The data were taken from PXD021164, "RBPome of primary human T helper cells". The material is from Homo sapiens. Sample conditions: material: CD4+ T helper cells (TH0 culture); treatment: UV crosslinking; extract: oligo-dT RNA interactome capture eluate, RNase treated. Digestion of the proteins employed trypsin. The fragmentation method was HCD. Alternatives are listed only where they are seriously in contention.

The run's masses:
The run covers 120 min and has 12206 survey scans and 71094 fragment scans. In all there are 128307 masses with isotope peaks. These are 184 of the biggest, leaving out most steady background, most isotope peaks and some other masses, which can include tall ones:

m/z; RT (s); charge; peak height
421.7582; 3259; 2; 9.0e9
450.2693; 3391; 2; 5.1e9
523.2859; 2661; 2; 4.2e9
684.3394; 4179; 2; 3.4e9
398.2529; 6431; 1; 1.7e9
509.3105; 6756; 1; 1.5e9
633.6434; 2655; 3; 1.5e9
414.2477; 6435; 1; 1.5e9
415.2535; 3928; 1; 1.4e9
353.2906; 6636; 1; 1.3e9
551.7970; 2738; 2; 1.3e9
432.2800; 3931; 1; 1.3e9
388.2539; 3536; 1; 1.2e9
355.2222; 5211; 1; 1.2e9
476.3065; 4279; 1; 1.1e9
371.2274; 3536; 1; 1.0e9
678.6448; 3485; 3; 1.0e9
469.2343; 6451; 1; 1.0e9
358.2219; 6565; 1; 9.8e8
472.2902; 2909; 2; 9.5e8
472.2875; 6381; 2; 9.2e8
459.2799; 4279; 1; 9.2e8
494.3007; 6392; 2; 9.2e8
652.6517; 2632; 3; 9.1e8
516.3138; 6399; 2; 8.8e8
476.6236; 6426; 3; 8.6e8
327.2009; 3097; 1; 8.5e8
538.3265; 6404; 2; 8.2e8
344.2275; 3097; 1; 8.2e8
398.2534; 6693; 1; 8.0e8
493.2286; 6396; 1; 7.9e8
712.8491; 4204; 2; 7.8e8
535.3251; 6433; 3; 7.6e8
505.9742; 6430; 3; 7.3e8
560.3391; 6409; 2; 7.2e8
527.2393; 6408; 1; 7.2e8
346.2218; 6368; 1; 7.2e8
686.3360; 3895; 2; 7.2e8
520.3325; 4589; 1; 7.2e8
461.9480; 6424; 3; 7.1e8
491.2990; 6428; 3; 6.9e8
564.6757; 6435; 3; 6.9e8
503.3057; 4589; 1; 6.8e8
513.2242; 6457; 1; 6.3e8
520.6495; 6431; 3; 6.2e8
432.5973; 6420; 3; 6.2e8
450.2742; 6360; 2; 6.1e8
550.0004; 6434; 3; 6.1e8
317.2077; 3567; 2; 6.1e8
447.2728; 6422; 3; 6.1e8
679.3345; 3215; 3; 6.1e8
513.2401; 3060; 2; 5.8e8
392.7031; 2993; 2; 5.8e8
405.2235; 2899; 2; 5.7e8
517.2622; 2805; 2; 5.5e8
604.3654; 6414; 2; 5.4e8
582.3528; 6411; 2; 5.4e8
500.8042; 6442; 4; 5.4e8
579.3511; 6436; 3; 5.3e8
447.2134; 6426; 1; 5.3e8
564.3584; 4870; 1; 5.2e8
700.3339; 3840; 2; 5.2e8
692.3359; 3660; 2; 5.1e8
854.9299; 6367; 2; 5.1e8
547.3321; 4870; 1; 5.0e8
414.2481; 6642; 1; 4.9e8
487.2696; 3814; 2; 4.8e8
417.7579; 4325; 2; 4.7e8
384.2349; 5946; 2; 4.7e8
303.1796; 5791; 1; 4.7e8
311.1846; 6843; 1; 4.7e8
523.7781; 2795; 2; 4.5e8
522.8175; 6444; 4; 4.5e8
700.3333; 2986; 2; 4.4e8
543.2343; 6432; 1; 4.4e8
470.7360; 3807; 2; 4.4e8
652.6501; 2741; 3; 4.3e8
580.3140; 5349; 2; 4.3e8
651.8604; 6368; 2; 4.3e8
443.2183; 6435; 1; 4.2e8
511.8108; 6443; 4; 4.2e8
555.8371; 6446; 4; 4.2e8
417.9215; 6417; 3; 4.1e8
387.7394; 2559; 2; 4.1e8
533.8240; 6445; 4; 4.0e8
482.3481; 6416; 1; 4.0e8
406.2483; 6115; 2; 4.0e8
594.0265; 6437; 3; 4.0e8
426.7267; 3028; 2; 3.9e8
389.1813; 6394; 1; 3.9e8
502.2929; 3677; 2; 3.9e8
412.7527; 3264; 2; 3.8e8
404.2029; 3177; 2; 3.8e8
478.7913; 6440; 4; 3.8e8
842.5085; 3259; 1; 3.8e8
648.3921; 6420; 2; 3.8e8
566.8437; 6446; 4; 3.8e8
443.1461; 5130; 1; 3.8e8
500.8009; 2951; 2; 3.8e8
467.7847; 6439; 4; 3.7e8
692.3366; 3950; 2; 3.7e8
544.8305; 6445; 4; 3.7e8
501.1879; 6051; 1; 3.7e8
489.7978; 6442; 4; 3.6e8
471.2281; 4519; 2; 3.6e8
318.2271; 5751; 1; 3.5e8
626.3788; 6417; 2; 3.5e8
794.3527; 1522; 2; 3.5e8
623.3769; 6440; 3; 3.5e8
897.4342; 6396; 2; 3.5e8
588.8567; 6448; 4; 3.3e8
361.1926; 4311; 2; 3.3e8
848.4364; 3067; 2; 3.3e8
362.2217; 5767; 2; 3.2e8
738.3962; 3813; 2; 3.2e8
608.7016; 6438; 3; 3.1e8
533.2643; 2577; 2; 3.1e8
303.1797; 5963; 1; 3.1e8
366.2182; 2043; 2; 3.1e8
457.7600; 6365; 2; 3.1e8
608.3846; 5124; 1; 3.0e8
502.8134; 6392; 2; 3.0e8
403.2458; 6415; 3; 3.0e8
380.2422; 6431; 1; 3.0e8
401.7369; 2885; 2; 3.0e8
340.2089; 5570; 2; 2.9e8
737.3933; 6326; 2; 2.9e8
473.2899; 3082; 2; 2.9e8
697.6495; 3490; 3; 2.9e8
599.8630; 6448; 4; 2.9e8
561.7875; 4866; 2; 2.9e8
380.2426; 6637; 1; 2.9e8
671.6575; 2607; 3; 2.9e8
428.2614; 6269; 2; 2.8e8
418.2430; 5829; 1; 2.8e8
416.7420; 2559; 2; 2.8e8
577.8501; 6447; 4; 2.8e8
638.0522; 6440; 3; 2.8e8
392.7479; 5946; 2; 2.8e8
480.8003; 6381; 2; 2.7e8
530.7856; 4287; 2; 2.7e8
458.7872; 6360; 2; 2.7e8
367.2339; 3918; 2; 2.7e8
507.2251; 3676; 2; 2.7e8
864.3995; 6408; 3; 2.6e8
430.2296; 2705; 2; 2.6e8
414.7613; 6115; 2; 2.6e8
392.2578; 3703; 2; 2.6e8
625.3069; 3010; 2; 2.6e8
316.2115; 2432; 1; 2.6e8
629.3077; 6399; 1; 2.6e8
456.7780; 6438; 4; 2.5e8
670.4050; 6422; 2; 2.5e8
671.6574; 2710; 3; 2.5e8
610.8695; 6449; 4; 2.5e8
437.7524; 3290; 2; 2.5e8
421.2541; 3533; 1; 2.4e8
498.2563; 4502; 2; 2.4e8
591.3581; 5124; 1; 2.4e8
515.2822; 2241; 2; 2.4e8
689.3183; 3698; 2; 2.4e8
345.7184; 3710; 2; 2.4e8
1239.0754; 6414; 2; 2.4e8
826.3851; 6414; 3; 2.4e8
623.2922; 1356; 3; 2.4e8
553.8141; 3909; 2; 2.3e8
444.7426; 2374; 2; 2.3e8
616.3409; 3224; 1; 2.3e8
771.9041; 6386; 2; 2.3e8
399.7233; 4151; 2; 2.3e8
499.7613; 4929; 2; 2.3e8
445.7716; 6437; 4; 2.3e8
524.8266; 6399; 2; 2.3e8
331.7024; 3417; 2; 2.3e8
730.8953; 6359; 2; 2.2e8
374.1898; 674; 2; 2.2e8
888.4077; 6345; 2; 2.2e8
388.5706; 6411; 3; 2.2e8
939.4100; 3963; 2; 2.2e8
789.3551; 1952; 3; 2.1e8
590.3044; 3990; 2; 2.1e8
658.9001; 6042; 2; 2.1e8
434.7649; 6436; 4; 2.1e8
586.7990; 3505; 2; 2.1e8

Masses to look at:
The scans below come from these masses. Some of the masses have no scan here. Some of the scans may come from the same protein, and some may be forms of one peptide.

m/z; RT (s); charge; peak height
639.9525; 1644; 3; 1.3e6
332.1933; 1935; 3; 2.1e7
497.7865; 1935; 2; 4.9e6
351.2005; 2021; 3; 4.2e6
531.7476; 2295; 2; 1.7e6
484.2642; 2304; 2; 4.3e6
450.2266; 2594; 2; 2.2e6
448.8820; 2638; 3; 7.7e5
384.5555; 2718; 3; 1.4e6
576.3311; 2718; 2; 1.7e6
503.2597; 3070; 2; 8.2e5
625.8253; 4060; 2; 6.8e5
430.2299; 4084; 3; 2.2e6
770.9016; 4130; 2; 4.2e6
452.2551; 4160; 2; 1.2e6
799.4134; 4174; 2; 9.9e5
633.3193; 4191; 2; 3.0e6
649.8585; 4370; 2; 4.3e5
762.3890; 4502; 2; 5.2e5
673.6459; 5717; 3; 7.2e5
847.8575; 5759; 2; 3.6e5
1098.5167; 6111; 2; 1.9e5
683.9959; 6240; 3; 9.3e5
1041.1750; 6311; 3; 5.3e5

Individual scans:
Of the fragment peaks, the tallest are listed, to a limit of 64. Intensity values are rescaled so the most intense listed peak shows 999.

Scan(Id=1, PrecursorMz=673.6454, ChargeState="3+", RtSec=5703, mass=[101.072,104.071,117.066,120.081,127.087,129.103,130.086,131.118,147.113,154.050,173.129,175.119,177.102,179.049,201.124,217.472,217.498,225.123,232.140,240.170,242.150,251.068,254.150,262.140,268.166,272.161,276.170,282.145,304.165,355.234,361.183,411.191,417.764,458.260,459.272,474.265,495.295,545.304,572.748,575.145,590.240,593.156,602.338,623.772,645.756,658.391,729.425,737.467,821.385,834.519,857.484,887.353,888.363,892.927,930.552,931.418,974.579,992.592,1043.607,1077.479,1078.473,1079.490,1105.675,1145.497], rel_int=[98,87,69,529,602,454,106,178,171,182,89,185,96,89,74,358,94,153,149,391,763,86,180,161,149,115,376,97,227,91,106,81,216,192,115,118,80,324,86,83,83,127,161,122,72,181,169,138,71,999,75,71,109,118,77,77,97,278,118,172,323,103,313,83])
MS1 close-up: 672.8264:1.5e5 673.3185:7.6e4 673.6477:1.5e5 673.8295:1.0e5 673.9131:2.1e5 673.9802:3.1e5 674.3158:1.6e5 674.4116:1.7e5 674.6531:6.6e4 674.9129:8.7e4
Interpretation: SM(+15.99)DELNH(+57.02)DFQALALEGR - 35%; alternatively (+57.02)-SM(+15.99)DELNHDFQALALEGR - 10%; alternatively SM(+15.99)DE(+57.02)LNHDFQALALEGR - 10%; alternatively SM(+15.99)D(+57.02)ELNHDFQALALEGR - 10%
The fragments leave the site open.
Ion assignments for the leading candidate: 120.081 -> imm F, 545.304 -> y5, 175.119 -> y1, 658.391 -> y6, 729.425 -> y7, 232.140 -> y2, 892.927 -> y15(2+), 474.265 -> y4, 361.183 -> y3, 101.072 -> imm Q, 857.484 -> y8, 645.756 -> b10(2+)

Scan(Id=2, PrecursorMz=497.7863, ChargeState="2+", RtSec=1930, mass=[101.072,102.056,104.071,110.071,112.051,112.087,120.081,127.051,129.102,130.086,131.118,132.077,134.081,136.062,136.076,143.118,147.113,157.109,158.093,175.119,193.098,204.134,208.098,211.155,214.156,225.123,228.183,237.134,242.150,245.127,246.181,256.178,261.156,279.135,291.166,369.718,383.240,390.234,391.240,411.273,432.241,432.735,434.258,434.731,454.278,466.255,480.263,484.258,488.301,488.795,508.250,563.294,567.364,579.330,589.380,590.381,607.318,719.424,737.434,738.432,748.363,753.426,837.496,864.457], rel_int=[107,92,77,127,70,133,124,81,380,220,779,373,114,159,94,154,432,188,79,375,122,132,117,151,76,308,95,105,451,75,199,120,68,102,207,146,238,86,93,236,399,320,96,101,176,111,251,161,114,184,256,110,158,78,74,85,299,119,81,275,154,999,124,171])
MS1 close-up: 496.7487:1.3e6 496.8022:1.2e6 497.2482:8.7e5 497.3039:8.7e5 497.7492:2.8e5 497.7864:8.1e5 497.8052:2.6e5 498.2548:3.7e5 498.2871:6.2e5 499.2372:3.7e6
Interpretation: LQGEIAHVK - 99%
Ion assignments: 753.426 -> y7, 242.150 -> b2, 147.113 -> y1, 432.241 -> y8-18(2+), 129.102 -> y1-18, 432.735 -> y8-17(2+), 225.123 -> b2-17, 383.240 -> y3, 130.086 -> y1-17, 246.181 -> y2, 454.278 -> y4, 864.457 -> y8-17, 567.364 -> y5, 110.071 -> imm H, 101.072 -> imm Q, 102.056 -> imm E, 214.156 -> a2

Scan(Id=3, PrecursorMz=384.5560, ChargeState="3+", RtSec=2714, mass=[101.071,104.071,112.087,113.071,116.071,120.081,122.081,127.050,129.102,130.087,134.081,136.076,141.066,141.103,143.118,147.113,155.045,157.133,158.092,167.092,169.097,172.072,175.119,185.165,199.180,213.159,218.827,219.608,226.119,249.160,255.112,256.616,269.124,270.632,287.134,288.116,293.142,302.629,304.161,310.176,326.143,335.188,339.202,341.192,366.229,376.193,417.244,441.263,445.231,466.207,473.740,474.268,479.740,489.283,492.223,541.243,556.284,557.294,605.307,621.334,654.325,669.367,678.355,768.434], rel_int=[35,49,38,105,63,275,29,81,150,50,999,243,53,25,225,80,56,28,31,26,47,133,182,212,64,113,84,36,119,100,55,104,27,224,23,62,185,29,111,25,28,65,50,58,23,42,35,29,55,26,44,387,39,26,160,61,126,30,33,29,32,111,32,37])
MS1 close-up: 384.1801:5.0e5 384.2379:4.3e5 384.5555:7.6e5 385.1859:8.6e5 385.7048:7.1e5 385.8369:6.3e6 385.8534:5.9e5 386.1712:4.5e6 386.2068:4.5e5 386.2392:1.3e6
Interpretation: GNVLVLSQH(+57.02)K - 40%
Ion assignments: 129.102 -> y1-18, 172.072 -> b2, 556.284 -> y4, 669.367 -> y5, 147.113 -> y1, 335.188 -> y5(2+), 341.192 -> y2, 155.045 -> b2-17, 130.087 -> y1-17, 768.434 -> y6, 101.071 -> imm Q, 441.263 -> y7(2+)

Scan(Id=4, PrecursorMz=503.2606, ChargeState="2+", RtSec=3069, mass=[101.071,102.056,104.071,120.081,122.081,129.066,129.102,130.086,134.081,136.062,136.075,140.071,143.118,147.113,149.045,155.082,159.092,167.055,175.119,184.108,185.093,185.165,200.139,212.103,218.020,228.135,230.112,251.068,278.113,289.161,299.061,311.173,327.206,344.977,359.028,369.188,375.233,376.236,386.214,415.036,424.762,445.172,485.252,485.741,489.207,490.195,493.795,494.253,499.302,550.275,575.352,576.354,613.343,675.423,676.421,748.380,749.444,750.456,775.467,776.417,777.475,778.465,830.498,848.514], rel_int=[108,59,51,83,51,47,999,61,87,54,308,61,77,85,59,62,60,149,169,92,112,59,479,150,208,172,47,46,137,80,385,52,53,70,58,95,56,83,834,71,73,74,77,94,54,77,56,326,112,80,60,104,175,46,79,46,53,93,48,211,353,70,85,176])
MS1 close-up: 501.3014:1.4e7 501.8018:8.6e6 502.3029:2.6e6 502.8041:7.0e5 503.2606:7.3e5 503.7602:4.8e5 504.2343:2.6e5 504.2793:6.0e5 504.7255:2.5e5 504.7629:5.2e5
Interpretation: QTYNIPGGR - 99%
Ion assignments: 386.214 -> y4, 494.253 -> precursor-18(2+), 136.075 -> imm Y, 776.417 -> y7, 613.343 -> y6, 175.119 -> y1, 212.103 -> b2-18, 499.302 -> y5, 101.071 -> a1, 369.188 -> y4-17, 289.161 -> y3, 490.195 -> b4-17, 489.207 -> b4-18, 230.112 -> b2

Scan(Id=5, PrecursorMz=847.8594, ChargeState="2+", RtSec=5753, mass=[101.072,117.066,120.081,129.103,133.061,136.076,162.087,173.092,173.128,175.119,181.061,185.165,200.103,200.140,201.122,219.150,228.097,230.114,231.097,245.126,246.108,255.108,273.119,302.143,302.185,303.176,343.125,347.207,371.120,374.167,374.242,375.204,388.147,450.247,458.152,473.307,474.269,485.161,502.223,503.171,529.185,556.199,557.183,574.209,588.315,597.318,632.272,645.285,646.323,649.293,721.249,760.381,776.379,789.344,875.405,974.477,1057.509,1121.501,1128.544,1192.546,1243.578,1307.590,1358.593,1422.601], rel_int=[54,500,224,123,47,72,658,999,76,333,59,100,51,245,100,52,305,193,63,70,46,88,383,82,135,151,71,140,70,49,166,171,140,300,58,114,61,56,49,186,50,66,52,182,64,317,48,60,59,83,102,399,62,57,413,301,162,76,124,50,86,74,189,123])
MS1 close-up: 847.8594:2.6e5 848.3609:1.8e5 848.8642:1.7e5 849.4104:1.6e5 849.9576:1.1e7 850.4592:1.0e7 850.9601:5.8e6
Interpretation: (+57.02)-SQDDAM(+15.99)VDYFFQR - 65%
Ion assignments: 117.066 -> a1, 875.405 -> y6, 760.381 -> y5, 273.119 -> b2, 175.119 -> y1, 597.318 -> y4, 974.477 -> y7, 450.247 -> y3, 120.081 -> imm F, 503.171 -> b4, 574.209 -> b5, 1057.509 -> y8-64, 303.176 -> y2, 388.147 -> b3, 1128.544 -> y9-64, 1422.601 -> y11, 721.249 -> b6, 255.108 -> b2-18, 1243.578 -> y10-64, 1121.501 -> y8, 1307.590 -> y10, 136.076 -> imm Y, 371.120 -> b3-17, 245.126 -> a2, 556.199 -> b5-18, 645.285 -> y10-18(2+), 485.161 -> b4-18, 101.072 -> imm Q, 557.183 -> b5-17, 1192.546 -> y9

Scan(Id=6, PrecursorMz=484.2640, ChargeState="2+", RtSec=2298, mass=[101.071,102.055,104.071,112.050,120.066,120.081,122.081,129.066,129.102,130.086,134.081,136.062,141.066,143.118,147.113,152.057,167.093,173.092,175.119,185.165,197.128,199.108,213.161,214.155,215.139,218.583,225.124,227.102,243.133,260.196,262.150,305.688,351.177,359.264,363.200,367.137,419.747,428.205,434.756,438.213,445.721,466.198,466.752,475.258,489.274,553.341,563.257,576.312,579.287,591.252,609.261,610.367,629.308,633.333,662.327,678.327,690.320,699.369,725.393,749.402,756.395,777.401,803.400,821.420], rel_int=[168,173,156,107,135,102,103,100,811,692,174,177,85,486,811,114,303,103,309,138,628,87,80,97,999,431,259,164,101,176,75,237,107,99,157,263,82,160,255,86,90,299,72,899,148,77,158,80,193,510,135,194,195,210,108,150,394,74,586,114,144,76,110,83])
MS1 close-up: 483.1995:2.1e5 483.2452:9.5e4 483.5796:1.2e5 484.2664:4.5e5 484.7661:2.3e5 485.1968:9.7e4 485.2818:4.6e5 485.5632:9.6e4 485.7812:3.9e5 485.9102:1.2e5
Interpretation: ELDGH(+57.02)VLK - 75%
Ion assignments: 215.139 -> a2, 475.258 -> precursor-18(2+), 129.102 -> y1-18, 147.113 -> y1, 130.086 -> y1-17, 725.393 -> y6, 591.252 -> b5-18, 690.320 -> b6-18, 367.137 -> internal DGH(+57.02), 225.124 -> b2-18, 305.688 -> y5(2+), 610.367 -> y5, 260.196 -> y2, 102.055 -> a1, 363.200 -> y6(2+), 185.165 -> internal VL-28, 609.261 -> b5, 803.400 -> b7-18, 351.177 -> internal GH(+57.02)V, 243.133 -> b2, 359.264 -> y3, 821.420 -> b7, 419.747 -> y7(2+), 213.161 -> internal VL, 553.341 -> y4

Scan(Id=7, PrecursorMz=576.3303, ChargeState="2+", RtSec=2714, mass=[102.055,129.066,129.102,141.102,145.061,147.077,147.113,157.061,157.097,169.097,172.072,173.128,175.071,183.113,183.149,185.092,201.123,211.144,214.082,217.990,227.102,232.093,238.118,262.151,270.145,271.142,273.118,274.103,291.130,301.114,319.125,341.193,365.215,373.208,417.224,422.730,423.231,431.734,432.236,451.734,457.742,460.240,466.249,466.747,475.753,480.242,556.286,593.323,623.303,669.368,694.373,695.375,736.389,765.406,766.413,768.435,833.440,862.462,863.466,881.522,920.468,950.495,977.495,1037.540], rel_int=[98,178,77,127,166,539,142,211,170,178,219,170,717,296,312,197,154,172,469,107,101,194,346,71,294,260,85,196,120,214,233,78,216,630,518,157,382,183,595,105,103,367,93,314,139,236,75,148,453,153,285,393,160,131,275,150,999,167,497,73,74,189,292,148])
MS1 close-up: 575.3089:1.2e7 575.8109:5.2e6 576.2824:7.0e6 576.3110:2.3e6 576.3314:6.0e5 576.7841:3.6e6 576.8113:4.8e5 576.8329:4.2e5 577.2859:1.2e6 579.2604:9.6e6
Interpretation: GNVLVLSQH(+57.02)K - 40%
Ion assignments: 271.142 -> b3, 172.072 -> b2, 669.368 -> y5, 768.435 -> y6, 147.113 -> y1, 341.193 -> y2, 129.102 -> y1-18, 556.286 -> y4, 881.522 -> y7

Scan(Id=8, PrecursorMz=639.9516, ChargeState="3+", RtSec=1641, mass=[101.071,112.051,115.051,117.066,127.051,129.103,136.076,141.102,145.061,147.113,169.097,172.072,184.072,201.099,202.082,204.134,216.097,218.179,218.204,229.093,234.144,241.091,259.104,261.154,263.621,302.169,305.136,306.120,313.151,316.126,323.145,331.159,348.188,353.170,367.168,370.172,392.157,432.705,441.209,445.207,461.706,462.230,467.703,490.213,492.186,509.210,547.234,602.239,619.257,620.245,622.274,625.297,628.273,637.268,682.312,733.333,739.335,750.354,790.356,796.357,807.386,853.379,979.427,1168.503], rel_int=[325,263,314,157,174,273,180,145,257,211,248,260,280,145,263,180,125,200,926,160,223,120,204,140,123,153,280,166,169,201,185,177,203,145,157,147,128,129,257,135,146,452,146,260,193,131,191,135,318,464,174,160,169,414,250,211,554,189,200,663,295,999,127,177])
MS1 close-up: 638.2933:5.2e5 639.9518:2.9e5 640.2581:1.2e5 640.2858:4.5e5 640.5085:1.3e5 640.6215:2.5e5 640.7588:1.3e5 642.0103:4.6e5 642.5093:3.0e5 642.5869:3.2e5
Interpretation: (+57.02)-QHGEQLGGGGSGGGGYNNSK - 45%; alternatively QH(+57.02)GEQLGGGGSGGGGYNNSK - 30%
The fragments leave the site open.
Ion assignments for the leading candidate: 853.379 -> y9, 796.357 -> y8, 739.335 -> y7, 620.245 -> b5-17, 462.230 -> y4, 637.268 -> b5, 101.071 -> imm Q, 619.257 -> b5-18, 115.051 -> internal GG, 807.386 -> b7, 184.072 -> internal NS-18, 305.136 -> b2-18, 129.103 -> y1-18, 202.082 -> internal NS, 490.213 -> y11-18(2+), 172.072 -> internal GGG, 145.061 -> internal GS, 682.312 -> y6, 234.144 -> y2, 733.333 -> b6-17, 147.113 -> y1, 259.104 -> internal GGGS, 348.188 -> y3, 316.126 -> internal NNS, 790.356 -> b7-17, 492.186 -> b4-17, 547.234 -> y13-18(2+), 750.354 -> b6, 323.145 -> b2, 136.076 -> imm Y, 1168.503 -> y14, 331.159 -> y3-17, 127.051 -> internal GS-18, 313.151 -> y5(2+), 306.120 -> b2-17, 625.297 -> y5, 229.093 -> internal NN, 117.066 -> internal GS-28, 367.168 -> b6-17(2+), 370.172 -> y7(2+), 461.706 -> y10-18(2+), 201.099 -> internal NN-28, 445.207 -> y4-17, 509.210 -> b4, 432.705 -> b8(2+), 392.157 -> internal YNN, 979.427 -> y11-18

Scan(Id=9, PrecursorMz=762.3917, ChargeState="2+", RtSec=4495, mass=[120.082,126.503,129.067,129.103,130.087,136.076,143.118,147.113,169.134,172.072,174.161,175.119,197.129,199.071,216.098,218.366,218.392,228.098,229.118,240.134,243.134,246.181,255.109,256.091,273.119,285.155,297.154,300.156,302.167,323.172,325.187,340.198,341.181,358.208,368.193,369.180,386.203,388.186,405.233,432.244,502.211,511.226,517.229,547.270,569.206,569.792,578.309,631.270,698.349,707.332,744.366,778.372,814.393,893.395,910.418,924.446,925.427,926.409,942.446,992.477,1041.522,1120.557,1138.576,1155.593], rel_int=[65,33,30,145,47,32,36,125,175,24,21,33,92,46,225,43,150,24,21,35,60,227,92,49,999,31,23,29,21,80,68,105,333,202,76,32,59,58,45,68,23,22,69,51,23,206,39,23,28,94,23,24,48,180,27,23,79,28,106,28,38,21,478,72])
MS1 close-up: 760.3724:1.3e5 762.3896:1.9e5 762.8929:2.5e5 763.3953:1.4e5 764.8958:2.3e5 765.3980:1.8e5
Interpretation: TNGLPVQN(-17.03)GIDADVK - 70%
Ion assignments: 273.119 -> b3, 1138.576 -> y11, 246.181 -> y2, 216.098 -> b2, 569.792 -> y11(2+), 358.208 -> a4, 169.134 -> internal PV-28, 129.103 -> y1-18, 147.113 -> y1, 942.446 -> y9, 255.109 -> b3-18, 197.129 -> internal PV, 925.427 -> y9-17, 368.193 -> b4-18, 432.244 -> y4, 325.187 -> internal PVQ, 386.203 -> b4, 547.270 -> y5, 256.091 -> b3-17, 814.393 -> y8, 130.087 -> y1-17, 199.071 -> b2-17, 1041.522 -> y10, 369.180 -> b4-17, 285.155 -> internal NGL, 300.156 -> internal IDA, 172.072 -> internal NG, 924.446 -> y9-18, 229.118 -> internal ID, 1120.557 -> y11-18

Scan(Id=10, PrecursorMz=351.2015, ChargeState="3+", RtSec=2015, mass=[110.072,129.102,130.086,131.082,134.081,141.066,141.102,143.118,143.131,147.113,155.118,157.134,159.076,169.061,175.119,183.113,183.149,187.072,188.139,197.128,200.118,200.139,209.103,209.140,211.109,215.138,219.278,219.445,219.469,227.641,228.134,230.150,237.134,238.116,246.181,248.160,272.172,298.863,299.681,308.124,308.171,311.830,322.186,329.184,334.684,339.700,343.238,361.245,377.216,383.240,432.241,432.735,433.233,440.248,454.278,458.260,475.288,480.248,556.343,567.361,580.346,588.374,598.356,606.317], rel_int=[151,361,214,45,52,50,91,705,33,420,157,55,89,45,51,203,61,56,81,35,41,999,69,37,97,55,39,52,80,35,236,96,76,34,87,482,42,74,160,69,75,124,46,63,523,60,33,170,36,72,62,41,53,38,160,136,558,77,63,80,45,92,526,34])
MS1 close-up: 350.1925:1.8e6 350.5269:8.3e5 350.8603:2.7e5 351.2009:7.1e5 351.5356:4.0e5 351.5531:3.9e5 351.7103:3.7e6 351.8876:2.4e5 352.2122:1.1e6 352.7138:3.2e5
Compared with scan 2, this peptide measures about 57.02 Da heavier. The peaks in common include that scan's y1, y2, y3, y4 and y5.
Interpretation: (+57.02)-LQGEIAHVK - 70%; alternatively LQGE(+57.02)IAHVK - 5%
The fragments leave the site open.
Ion assignments for the leading candidate: 143.118 -> a1, 147.113 -> y1, 129.102 -> y1-18, 130.086 -> y1-17, 454.278 -> y4, 110.072 -> imm H, 246.181 -> y2, 567.361 -> y5, 308.171 -> internal AHV, 383.240 -> y3, 432.241 -> y8-18(2+), 339.700 -> y6-18(2+), 322.186 -> internal IAH, 432.735 -> y8-17(2+), 377.216 -> y7(2+), 227.641 -> y4(2+)

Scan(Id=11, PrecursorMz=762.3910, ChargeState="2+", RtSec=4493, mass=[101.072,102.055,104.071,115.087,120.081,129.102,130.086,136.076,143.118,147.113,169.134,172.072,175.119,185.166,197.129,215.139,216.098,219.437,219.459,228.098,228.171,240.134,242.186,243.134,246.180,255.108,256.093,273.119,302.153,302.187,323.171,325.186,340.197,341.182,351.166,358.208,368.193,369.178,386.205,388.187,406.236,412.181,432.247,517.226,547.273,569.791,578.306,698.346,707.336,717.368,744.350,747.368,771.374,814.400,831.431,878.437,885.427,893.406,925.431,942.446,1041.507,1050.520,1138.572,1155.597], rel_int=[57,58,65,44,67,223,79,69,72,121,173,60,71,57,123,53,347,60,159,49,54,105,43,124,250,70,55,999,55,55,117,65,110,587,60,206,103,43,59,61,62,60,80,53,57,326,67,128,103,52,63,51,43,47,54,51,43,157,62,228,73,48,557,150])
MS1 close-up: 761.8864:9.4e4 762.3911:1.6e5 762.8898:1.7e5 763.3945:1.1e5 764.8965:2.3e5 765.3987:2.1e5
Interpretation: TNGLPVQN(-17.03)GIDADVK - 45%; alternatively TNGLPVQ(-17.03)NGIDADVK - 25%
The fragments leave the site open.
Ion assignments for the leading candidate: 273.119 -> b3, 1138.572 -> y11, 216.098 -> b2, 569.791 -> y11(2+), 246.180 -> y2, 942.446 -> y9, 129.102 -> y1-18, 358.208 -> a4, 169.134 -> internal PV-28, 197.129 -> internal PV, 147.113 -> y1, 368.193 -> b4-18, 432.247 -> y4, 130.086 -> y1-17, 1041.507 -> y10, 255.108 -> b3-18, 325.186 -> internal PVQ, 925.431 -> y9-17, 172.072 -> internal NG, 386.205 -> b4, 101.072 -> imm Q, 547.273 -> y5, 256.093 -> b3-17, 228.171 -> y2-18, 717.368 -> y7, 814.400 -> y8, 369.178 -> b4-17

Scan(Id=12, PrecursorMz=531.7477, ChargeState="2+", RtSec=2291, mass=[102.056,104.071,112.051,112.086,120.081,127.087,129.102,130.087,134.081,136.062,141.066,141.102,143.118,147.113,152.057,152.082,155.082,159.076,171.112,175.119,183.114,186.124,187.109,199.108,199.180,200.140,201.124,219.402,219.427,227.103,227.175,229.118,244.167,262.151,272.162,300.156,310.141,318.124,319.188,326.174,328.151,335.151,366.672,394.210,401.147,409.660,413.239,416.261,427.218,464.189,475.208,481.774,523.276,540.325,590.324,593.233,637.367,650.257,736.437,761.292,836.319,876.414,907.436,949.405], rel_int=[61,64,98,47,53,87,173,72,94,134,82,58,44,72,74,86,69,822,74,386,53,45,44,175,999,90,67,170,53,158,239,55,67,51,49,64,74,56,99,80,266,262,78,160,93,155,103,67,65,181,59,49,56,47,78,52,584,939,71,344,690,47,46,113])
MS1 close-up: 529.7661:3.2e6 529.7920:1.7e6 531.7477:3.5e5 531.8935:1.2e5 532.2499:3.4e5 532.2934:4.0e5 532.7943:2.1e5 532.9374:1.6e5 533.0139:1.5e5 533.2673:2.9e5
Interpretation: LLE(+57.02)GEEC(+57.02)R - 75%
Ion assignments: 199.180 -> a2, 650.257 -> y5, 836.319 -> y6, 175.119 -> y1, 335.151 -> y2, 227.175 -> b2, 464.189 -> y3, 409.660 -> y6-18(2+), 949.405 -> y7, 413.239 -> b3, 300.156 -> internal LE(+57.02), 102.056 -> imm E, 475.208 -> y7(2+), 318.124 -> y2-17, 593.233 -> y4, 272.162 -> internal LE(+57.02)-28, 112.086 -> imm R-17

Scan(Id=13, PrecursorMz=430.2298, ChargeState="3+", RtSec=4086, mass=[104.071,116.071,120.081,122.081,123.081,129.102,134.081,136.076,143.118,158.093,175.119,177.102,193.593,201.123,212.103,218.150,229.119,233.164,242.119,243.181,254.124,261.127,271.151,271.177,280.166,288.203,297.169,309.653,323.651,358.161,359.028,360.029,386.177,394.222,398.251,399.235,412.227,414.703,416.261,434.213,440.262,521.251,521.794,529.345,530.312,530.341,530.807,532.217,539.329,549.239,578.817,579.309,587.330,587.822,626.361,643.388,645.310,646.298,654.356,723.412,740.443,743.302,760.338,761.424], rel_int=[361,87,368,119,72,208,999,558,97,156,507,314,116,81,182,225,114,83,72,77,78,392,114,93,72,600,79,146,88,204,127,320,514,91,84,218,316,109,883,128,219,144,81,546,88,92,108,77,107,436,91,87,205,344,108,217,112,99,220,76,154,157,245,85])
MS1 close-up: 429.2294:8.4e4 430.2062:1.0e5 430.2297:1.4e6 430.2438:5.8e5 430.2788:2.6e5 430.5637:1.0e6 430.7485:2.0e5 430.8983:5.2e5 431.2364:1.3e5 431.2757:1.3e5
Interpretation: N(+0.98)NRYPNLQLR - 60%; alternatively NN(+0.98)RYPNLQLR - 40%
The fragments leave the site open.
Ion assignments for the leading candidate: 416.261 -> y3, 288.203 -> y2, 136.076 -> imm Y, 529.345 -> y4, 386.177 -> b3, 175.119 -> y1, 549.239 -> b4, 760.338 -> b6, 399.235 -> y3-17, 643.388 -> y5, 587.330 -> y9(2+), 212.103 -> internal PN, 743.302 -> b6-17, 158.093 -> y1-17, 740.443 -> y6, 434.213 -> internal NRY, 193.593 -> b3(2+), 271.151 -> internal NR, 626.361 -> y5-17, 646.298 -> b5, 271.177 -> y2-17, 578.817 -> y9-17(2+), 530.312 -> y8(2+), 323.651 -> b5(2+), 398.251 -> y3-18, 521.794 -> y8-17(2+), 532.217 -> b4-17, 723.412 -> y6-17

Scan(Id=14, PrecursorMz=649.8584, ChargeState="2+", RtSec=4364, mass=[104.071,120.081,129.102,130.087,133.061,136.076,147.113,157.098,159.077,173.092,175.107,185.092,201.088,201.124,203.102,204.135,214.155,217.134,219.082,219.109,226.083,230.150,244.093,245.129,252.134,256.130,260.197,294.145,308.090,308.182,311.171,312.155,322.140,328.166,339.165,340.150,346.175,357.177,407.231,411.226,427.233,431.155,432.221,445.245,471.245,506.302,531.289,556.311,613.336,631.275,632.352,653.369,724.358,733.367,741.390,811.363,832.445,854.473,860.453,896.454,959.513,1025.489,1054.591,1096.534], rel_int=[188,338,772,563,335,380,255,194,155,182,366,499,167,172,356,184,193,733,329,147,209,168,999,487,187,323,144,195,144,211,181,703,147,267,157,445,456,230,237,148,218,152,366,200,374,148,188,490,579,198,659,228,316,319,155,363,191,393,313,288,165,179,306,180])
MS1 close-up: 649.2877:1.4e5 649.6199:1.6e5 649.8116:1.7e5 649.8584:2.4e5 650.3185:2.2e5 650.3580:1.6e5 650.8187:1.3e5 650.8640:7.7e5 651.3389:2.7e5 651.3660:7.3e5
Interpretation: PFTVIQGPPGTGK - 99%
Ion assignments: 129.102 -> y1-18, 217.134 -> a2, 613.336 -> y7, 130.087 -> y1-17, 556.311 -> y6, 245.129 -> b2, 346.175 -> b3, 854.473 -> y9, 120.081 -> imm F, 256.130 -> internal PGT, 724.358 -> y8-17, 1054.591 -> y11, 328.166 -> b3-18, 147.113 -> y1, 427.233 -> b4-18, 445.245 -> b4, 252.134 -> internal GPP, 204.135 -> y2, 741.390 -> y8

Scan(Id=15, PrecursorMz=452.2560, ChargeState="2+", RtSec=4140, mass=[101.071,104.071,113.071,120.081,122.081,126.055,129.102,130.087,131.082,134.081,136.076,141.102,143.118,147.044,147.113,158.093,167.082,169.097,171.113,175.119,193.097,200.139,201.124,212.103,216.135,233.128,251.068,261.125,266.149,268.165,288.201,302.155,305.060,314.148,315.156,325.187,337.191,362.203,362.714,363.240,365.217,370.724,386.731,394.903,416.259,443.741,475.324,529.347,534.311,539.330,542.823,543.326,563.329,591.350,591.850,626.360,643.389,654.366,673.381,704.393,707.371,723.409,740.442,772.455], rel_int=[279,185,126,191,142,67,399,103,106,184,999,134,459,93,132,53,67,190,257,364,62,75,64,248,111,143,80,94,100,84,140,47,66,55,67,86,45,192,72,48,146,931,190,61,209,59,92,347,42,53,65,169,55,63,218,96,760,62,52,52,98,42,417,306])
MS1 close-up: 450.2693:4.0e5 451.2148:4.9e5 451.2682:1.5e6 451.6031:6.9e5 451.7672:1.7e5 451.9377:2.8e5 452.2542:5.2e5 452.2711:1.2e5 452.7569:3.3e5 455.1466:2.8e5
Interpretation: YPNLQLR - 99%
Ion assignments: 136.076 -> imm Y, 370.724 -> y6(2+), 643.389 -> y5, 740.442 -> y6, 175.119 -> y1, 529.347 -> y4, 101.071 -> imm Q, 212.103 -> internal PN, 416.259 -> y3, 233.128 -> a2, 288.201 -> y2, 626.360 -> y5-17, 261.125 -> b2, 325.187 -> internal PNL, 443.741 -> precursor-17(2+), 158.093 -> y1-17, 723.409 -> y6-17
Probably mixed in: VAPPAVLNDISKK [z=3] - 147.113 -> y1, 171.113 -> b2, 268.165 -> b3, 365.217 -> b4, 475.324 -> y4, 704.393 -> y6

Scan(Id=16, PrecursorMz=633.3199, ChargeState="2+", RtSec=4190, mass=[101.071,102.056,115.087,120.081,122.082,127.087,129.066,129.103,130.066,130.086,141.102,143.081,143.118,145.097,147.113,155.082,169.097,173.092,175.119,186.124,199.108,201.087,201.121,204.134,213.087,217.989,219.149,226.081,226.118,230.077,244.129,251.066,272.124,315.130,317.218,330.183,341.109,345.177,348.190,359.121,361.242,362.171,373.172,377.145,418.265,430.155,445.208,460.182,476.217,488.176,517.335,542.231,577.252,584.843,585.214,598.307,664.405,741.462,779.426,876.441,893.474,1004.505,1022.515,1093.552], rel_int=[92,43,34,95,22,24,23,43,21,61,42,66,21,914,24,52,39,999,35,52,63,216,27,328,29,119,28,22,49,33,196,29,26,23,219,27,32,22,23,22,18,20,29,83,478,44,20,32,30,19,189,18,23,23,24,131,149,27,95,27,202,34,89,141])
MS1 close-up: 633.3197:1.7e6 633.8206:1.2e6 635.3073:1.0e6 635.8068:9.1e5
Interpretation: no confident match

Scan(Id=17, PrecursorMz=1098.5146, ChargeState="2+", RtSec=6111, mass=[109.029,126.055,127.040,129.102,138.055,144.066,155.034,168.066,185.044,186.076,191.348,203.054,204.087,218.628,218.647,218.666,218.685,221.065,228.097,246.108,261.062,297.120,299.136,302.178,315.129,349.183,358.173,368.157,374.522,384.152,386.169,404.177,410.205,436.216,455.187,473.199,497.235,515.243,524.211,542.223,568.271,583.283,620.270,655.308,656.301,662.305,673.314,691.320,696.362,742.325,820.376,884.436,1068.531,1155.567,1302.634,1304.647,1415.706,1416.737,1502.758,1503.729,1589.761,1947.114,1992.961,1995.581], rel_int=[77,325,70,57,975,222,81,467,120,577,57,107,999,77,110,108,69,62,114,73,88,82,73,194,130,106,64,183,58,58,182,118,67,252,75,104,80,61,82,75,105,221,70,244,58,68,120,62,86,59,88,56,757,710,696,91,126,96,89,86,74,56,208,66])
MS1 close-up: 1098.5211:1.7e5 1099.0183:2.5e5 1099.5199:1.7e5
Interpretation: SASSASSLFSPSSTLFSSSR, carrying O-linked sugar of composition HexNAc1 (+203.079 Da) at an undetermined site - 90%
Ion assignments: 204.087 -> oxonium HexNAc, 138.055 -> oxonium HexNAc fragment, 1068.531 -> y10, 1155.567 -> y11, 1302.634 -> y12, 186.076 -> oxonium HexNAc-H2O, 168.066 -> oxonium HexNAc-2H2O, 436.216 -> y4, 144.066 -> oxonium HexNAc fragment, 583.283 -> y5, 1992.961 -> Y0, 386.169 -> b5-18, 315.129 -> b4-18, 1415.706 -> y13, 673.314 -> b8-18, 404.177 -> b5, 228.097 -> b3-18, 349.183 -> y3, 473.199 -> b6-18, 1502.758 -> y14, 820.376 -> b9-18, 696.362 -> y6, 1589.761 -> y15, 246.108 -> b3, 691.320 -> b8, 884.436 -> y8

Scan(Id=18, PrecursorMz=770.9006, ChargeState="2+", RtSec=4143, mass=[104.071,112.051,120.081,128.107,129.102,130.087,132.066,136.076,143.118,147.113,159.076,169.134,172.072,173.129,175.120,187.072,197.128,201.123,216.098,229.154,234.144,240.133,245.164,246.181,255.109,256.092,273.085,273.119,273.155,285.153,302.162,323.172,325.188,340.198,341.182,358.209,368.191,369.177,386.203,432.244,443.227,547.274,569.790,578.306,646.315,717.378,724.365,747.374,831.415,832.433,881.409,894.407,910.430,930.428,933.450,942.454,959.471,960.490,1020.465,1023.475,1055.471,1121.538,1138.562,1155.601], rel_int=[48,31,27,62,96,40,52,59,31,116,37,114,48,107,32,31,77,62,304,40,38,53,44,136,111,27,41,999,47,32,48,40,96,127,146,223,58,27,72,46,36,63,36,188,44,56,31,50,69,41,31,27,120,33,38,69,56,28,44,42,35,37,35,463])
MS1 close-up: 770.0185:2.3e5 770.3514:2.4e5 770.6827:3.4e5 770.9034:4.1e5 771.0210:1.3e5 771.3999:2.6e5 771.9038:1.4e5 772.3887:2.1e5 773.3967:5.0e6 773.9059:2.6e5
Interpretation: TNGLPVQNGIDADVK - 99%
Ion assignments: 273.119 -> b3, 1155.601 -> y11, 216.098 -> b2, 358.209 -> a4, 578.306 -> y11(2+), 246.181 -> y2, 147.113 -> y1, 169.134 -> internal PV-28, 255.109 -> b3-18, 325.188 -> internal PVQ, 129.102 -> y1-18, 197.128 -> internal PV, 386.203 -> b4, 942.454 -> y9-17, 831.415 -> y8, 547.274 -> y5, 368.191 -> b4-18, 717.378 -> y7, 959.471 -> y9, 172.072 -> internal NG, 432.244 -> y4, 130.087 -> y1-17, 229.154 -> y2-17, 159.076 -> internal DA-28, 569.790 -> y11-17(2+), 1138.562 -> y11-17, 285.153 -> internal NGL, 187.072 -> internal DA, 256.092 -> b3-17, 369.177 -> b4-17

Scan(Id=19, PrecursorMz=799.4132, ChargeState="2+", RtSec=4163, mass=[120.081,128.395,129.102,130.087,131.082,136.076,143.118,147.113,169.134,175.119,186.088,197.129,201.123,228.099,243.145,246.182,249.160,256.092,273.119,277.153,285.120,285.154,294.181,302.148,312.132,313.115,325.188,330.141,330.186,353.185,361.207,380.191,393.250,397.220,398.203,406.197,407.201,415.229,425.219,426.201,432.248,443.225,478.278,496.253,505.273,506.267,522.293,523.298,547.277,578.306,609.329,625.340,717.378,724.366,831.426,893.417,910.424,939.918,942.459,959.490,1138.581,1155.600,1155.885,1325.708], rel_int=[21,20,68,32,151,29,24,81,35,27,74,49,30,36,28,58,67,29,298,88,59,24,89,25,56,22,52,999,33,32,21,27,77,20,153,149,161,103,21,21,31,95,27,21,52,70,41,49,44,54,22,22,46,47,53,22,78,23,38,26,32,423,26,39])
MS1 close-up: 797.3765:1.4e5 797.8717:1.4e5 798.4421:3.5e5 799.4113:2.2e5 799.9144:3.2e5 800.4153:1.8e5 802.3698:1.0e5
Compared with scan 18, this peptide measures about 57.03 Da heavier. Recurring here: that scan's y2, y4, y5, y7, y8, y9, y11 and y11(2+). Moved by the same mass: that scan's b2 to 273.119, b3 to 330.141, b4 to 443.225.
Interpretation: (+57.02)-TNGLPVQNGIDADVK - 60%
Ion assignments: 330.141 -> b3, 1155.600 -> y11, 273.119 -> b2, 131.082 -> a1, 415.229 -> a4, 443.225 -> b4, 147.113 -> y1, 129.102 -> y1-18, 246.182 -> y2, 312.132 -> b3-18, 578.306 -> y11(2+), 831.426 -> y8, 325.188 -> internal PVQ, 197.129 -> internal PV, 717.378 -> y7, 547.277 -> y5, 1325.708 -> y13, 942.459 -> y9-17, 169.134 -> internal PV-28, 1138.581 -> y11-17, 130.087 -> y1-17, 432.248 -> y4, 256.092 -> b2-17, 959.490 -> y9, 302.148 -> a3, 285.154 -> internal NGL, 313.115 -> b3-17, 426.201 -> b4-17, 361.207 -> y3, 425.219 -> b4-18, 496.253 -> internal PVQNG

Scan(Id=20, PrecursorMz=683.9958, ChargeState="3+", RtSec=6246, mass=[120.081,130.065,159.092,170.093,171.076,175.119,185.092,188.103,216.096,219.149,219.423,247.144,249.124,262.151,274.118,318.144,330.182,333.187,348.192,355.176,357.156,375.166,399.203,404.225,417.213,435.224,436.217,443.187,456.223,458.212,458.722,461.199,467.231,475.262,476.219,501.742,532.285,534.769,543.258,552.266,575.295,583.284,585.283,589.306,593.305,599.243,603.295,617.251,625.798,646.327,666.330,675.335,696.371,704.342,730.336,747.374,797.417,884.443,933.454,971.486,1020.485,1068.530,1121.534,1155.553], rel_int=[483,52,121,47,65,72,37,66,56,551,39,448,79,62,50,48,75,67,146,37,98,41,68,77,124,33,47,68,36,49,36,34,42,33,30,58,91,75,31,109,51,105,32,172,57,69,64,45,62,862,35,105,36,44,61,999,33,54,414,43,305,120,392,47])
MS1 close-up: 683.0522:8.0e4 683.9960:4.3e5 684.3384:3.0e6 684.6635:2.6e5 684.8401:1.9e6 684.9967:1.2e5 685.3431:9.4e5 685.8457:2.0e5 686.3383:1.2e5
Interpretation: (+57.02)-SASSASSLFSPSSTLFSSSR - 70%
Ion assignments: 120.081 -> imm F, 1068.530 -> y10, 583.284 -> y5, 534.769 -> y10(2+), 175.119 -> y1, 443.187 -> b5-18, 188.103 -> a2, 262.151 -> y2, 730.336 -> b8-18, 216.096 -> b2, 884.443 -> y8, 1155.553 -> y11, 436.217 -> y4, 617.251 -> b7-18, 971.486 -> y9, 696.371 -> y6, 461.199 -> b5, 797.417 -> y7

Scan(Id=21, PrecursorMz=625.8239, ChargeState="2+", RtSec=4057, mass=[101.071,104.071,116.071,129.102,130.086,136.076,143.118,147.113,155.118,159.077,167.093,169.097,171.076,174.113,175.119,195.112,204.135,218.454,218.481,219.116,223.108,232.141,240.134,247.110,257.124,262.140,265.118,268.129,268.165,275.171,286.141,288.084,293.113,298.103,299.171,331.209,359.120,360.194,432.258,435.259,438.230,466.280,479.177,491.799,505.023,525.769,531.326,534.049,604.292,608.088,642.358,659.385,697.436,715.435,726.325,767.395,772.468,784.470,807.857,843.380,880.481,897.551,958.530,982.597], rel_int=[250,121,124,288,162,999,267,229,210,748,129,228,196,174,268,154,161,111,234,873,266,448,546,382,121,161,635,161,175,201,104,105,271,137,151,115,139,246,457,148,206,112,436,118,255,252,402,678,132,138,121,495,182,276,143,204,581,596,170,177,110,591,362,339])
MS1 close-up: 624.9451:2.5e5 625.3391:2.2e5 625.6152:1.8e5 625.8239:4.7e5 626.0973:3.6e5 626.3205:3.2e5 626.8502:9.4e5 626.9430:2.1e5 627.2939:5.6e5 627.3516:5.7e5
Interpretation: YEE(+57.02)LQVTVGR - 90%
Ion assignments: 136.076 -> imm Y, 265.118 -> a2, 772.468 -> y7, 659.385 -> y6, 432.258 -> y4, 232.141 -> y2, 479.177 -> b3, 531.326 -> y5, 958.530 -> y8, 293.113 -> b2, 175.119 -> y1, 101.071 -> imm Q, 642.358 -> y6-17, 331.209 -> y3

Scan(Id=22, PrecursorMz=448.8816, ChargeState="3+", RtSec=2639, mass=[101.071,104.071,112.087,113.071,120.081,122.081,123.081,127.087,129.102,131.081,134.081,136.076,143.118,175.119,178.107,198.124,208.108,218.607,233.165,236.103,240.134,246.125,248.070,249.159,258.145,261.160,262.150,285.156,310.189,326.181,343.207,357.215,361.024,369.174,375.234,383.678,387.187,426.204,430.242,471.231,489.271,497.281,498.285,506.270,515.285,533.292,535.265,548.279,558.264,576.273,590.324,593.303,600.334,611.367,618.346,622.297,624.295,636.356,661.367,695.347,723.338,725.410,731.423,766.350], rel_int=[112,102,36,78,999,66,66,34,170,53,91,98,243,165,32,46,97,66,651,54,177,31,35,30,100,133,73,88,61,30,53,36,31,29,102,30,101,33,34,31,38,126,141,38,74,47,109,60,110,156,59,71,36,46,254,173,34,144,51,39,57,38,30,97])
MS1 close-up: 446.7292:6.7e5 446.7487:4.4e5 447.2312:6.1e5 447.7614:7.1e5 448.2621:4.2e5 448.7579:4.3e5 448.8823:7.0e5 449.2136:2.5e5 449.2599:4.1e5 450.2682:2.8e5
Interpretation: (+57.02)-RSTSSFSC(+57.02)LSR - 60%
Ion assignments: 120.081 -> imm F, 622.297 -> y5, 175.119 -> y1, 576.273 -> b5, 558.264 -> b5-18, 535.265 -> y4, 375.234 -> y3, 262.150 -> y2, 548.279 -> a5, 723.338 -> b6, 695.347 -> a6, 112.087 -> imm R-17, 471.231 -> b4-18

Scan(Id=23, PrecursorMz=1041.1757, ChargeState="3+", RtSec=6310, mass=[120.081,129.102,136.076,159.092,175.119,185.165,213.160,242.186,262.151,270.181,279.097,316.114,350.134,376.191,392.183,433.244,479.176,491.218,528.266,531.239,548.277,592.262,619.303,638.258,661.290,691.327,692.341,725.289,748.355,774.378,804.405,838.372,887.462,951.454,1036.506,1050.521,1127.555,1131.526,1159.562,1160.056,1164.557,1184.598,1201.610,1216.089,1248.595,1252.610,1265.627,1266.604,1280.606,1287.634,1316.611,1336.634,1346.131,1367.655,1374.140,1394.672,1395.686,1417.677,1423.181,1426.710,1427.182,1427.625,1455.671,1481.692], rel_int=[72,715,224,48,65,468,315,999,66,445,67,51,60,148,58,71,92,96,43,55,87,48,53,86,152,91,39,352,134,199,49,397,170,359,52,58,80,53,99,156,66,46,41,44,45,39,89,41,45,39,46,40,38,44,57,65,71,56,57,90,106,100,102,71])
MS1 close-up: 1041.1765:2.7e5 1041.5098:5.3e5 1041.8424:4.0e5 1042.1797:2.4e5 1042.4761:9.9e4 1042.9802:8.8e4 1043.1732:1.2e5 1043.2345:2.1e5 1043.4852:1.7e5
Interpretation: (+57.02)-VLYDAEISQIHQSVTDTNVILSM(+15.99)DNSR - 50%; alternatively VLYDAEISQIH(+57.02)QSVTDTNVILSM(+15.99)DNSR - 15%
The fragments leave the site open.
Ion assignments for the leading candidate: 242.186 -> a2, 129.102 -> a1, 185.165 -> internal VI-28, 270.181 -> b2, 838.372 -> y7, 951.454 -> y8, 725.289 -> y6, 213.160 -> internal VI, 136.076 -> imm Y, 774.378 -> y7-64, 887.462 -> y8-64, 661.290 -> y6-64, 376.191 -> y3, 748.355 -> b6, 491.218 -> y4, 479.176 -> internal YDAE, 1265.627 -> y11, 548.277 -> b4, 638.258 -> y5, 433.244 -> b3, 1481.692 -> y13, 279.097 -> internal YD, 262.151 -> y2, 1164.557 -> y10, 175.119 -> y1, 350.134 -> internal YDA, 392.183 -> internal LYD, 1050.521 -> y9, 1417.677 -> y25-18(2+), 619.303 -> b5, 1036.506 -> b18(2+), 316.114 -> internal DAE, 1248.595 -> y11-17, 1201.610 -> y11-64, 1336.634 -> y24-17(2+), 1287.634 -> y23(2+)

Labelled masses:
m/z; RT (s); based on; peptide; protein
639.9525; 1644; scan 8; (+57.02)-QHGEQLGGGGSGGGGYNNSK (only a guess); PUM1, if the peptide is right
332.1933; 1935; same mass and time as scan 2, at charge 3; LQGEIAHVK; KRT2 (or a close relative), a contaminant
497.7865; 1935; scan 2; LQGEIAHVK; KRT2 (or a close relative), a contaminant
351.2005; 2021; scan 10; (+57.02)-LQGEIAHVK (uncertain); KRT2 (or a close relative), a contaminant, if the peptide is right
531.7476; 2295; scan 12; LLE(+57.02)GEEC(+57.02)R (uncertain); KRT2 (or a close relative), a contaminant, if the peptide is right
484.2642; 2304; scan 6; ELDGH(+57.02)VLK (uncertain); PUM1 (or a close relative), if the peptide is right
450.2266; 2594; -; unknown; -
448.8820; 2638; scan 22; (+57.02)-RSTSSFSC(+57.02)LSR (uncertain); KRT2 (or a close relative), a contaminant, if the peptide is right
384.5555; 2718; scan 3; GNVLVLSQH(+57.02)K (only a guess); PUM1, if the peptide is right
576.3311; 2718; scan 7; GNVLVLSQH(+57.02)K (only a guess); PUM1, if the peptide is right
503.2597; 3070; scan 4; QTYNIPGGR; HELZ2
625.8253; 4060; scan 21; YEE(+57.02)LQVTVGR; KRT2 (or a close relative), a contaminant
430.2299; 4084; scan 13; N(+0.98)NRYPNLQLR (site uncertain); PUM1
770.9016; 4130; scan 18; TNGLPVQNGIDADVK; PUM1
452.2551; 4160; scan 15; YPNLQLR; PUM1
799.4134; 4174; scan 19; (+57.02)-TNGLPVQNGIDADVK (uncertain); PUM1, if the peptide is right
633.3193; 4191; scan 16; unknown; -
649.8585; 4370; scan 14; PFTVIQGPPGTGK; HELZ2
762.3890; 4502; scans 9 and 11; TNGLPVQN(-17.03)GIDADVK (uncertain); PUM1, if the peptide is right
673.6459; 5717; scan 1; SM(+15.99)DELNH(+57.02)DFQALALEGR (only a guess); PUM1, if the peptide is right
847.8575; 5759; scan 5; (+57.02)-SQDDAM(+15.99)VDYFFQR (uncertain); PUM1, if the peptide is right
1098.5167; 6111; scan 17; SASSASSLFSPSSTLFSSSR, carrying O-linked sugar of composition HexNAc1 (+203.079 Da) at an undetermined site; PUM1
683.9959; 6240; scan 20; (+57.02)-SASSASSLFSPSSTLFSSSR (uncertain); PUM1, if the peptide is right
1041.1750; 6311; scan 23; (+57.02)-VLYDAEISQIHQSVTDTNVILSM(+15.99)DNSR (uncertain); KRT2 (or a close relative), a contaminant, if the peptide is right

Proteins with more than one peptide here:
- Scans 2 and 21: 2 peptides of Keratin, type II cytoskeletal 2 epidermal (KRT2, P35908), a common contaminant. These scans cover residues 375-384 and 406-414 of its 639 residues. Scans 10, 12, 22 and 23 may belong here too.
- Scans 4 and 14: 2 peptides of 3'-5' exoribonuclease HELZ2 (HELZ2, Q9BYK8). These scans cover residues 2389-2397 and 2415-2427 of its 2896 residues.
- Scans 13, 15, 17 and 18: 4 peptides of Pumilio homolog 1 (PUM1, Q14671). These scans cover residues 279-293, 797-816 and 838-847 of its 1186 residues. Scans 1, 3, 5, 6, 7, 8, 9, 11, 19 and 20 may belong here too.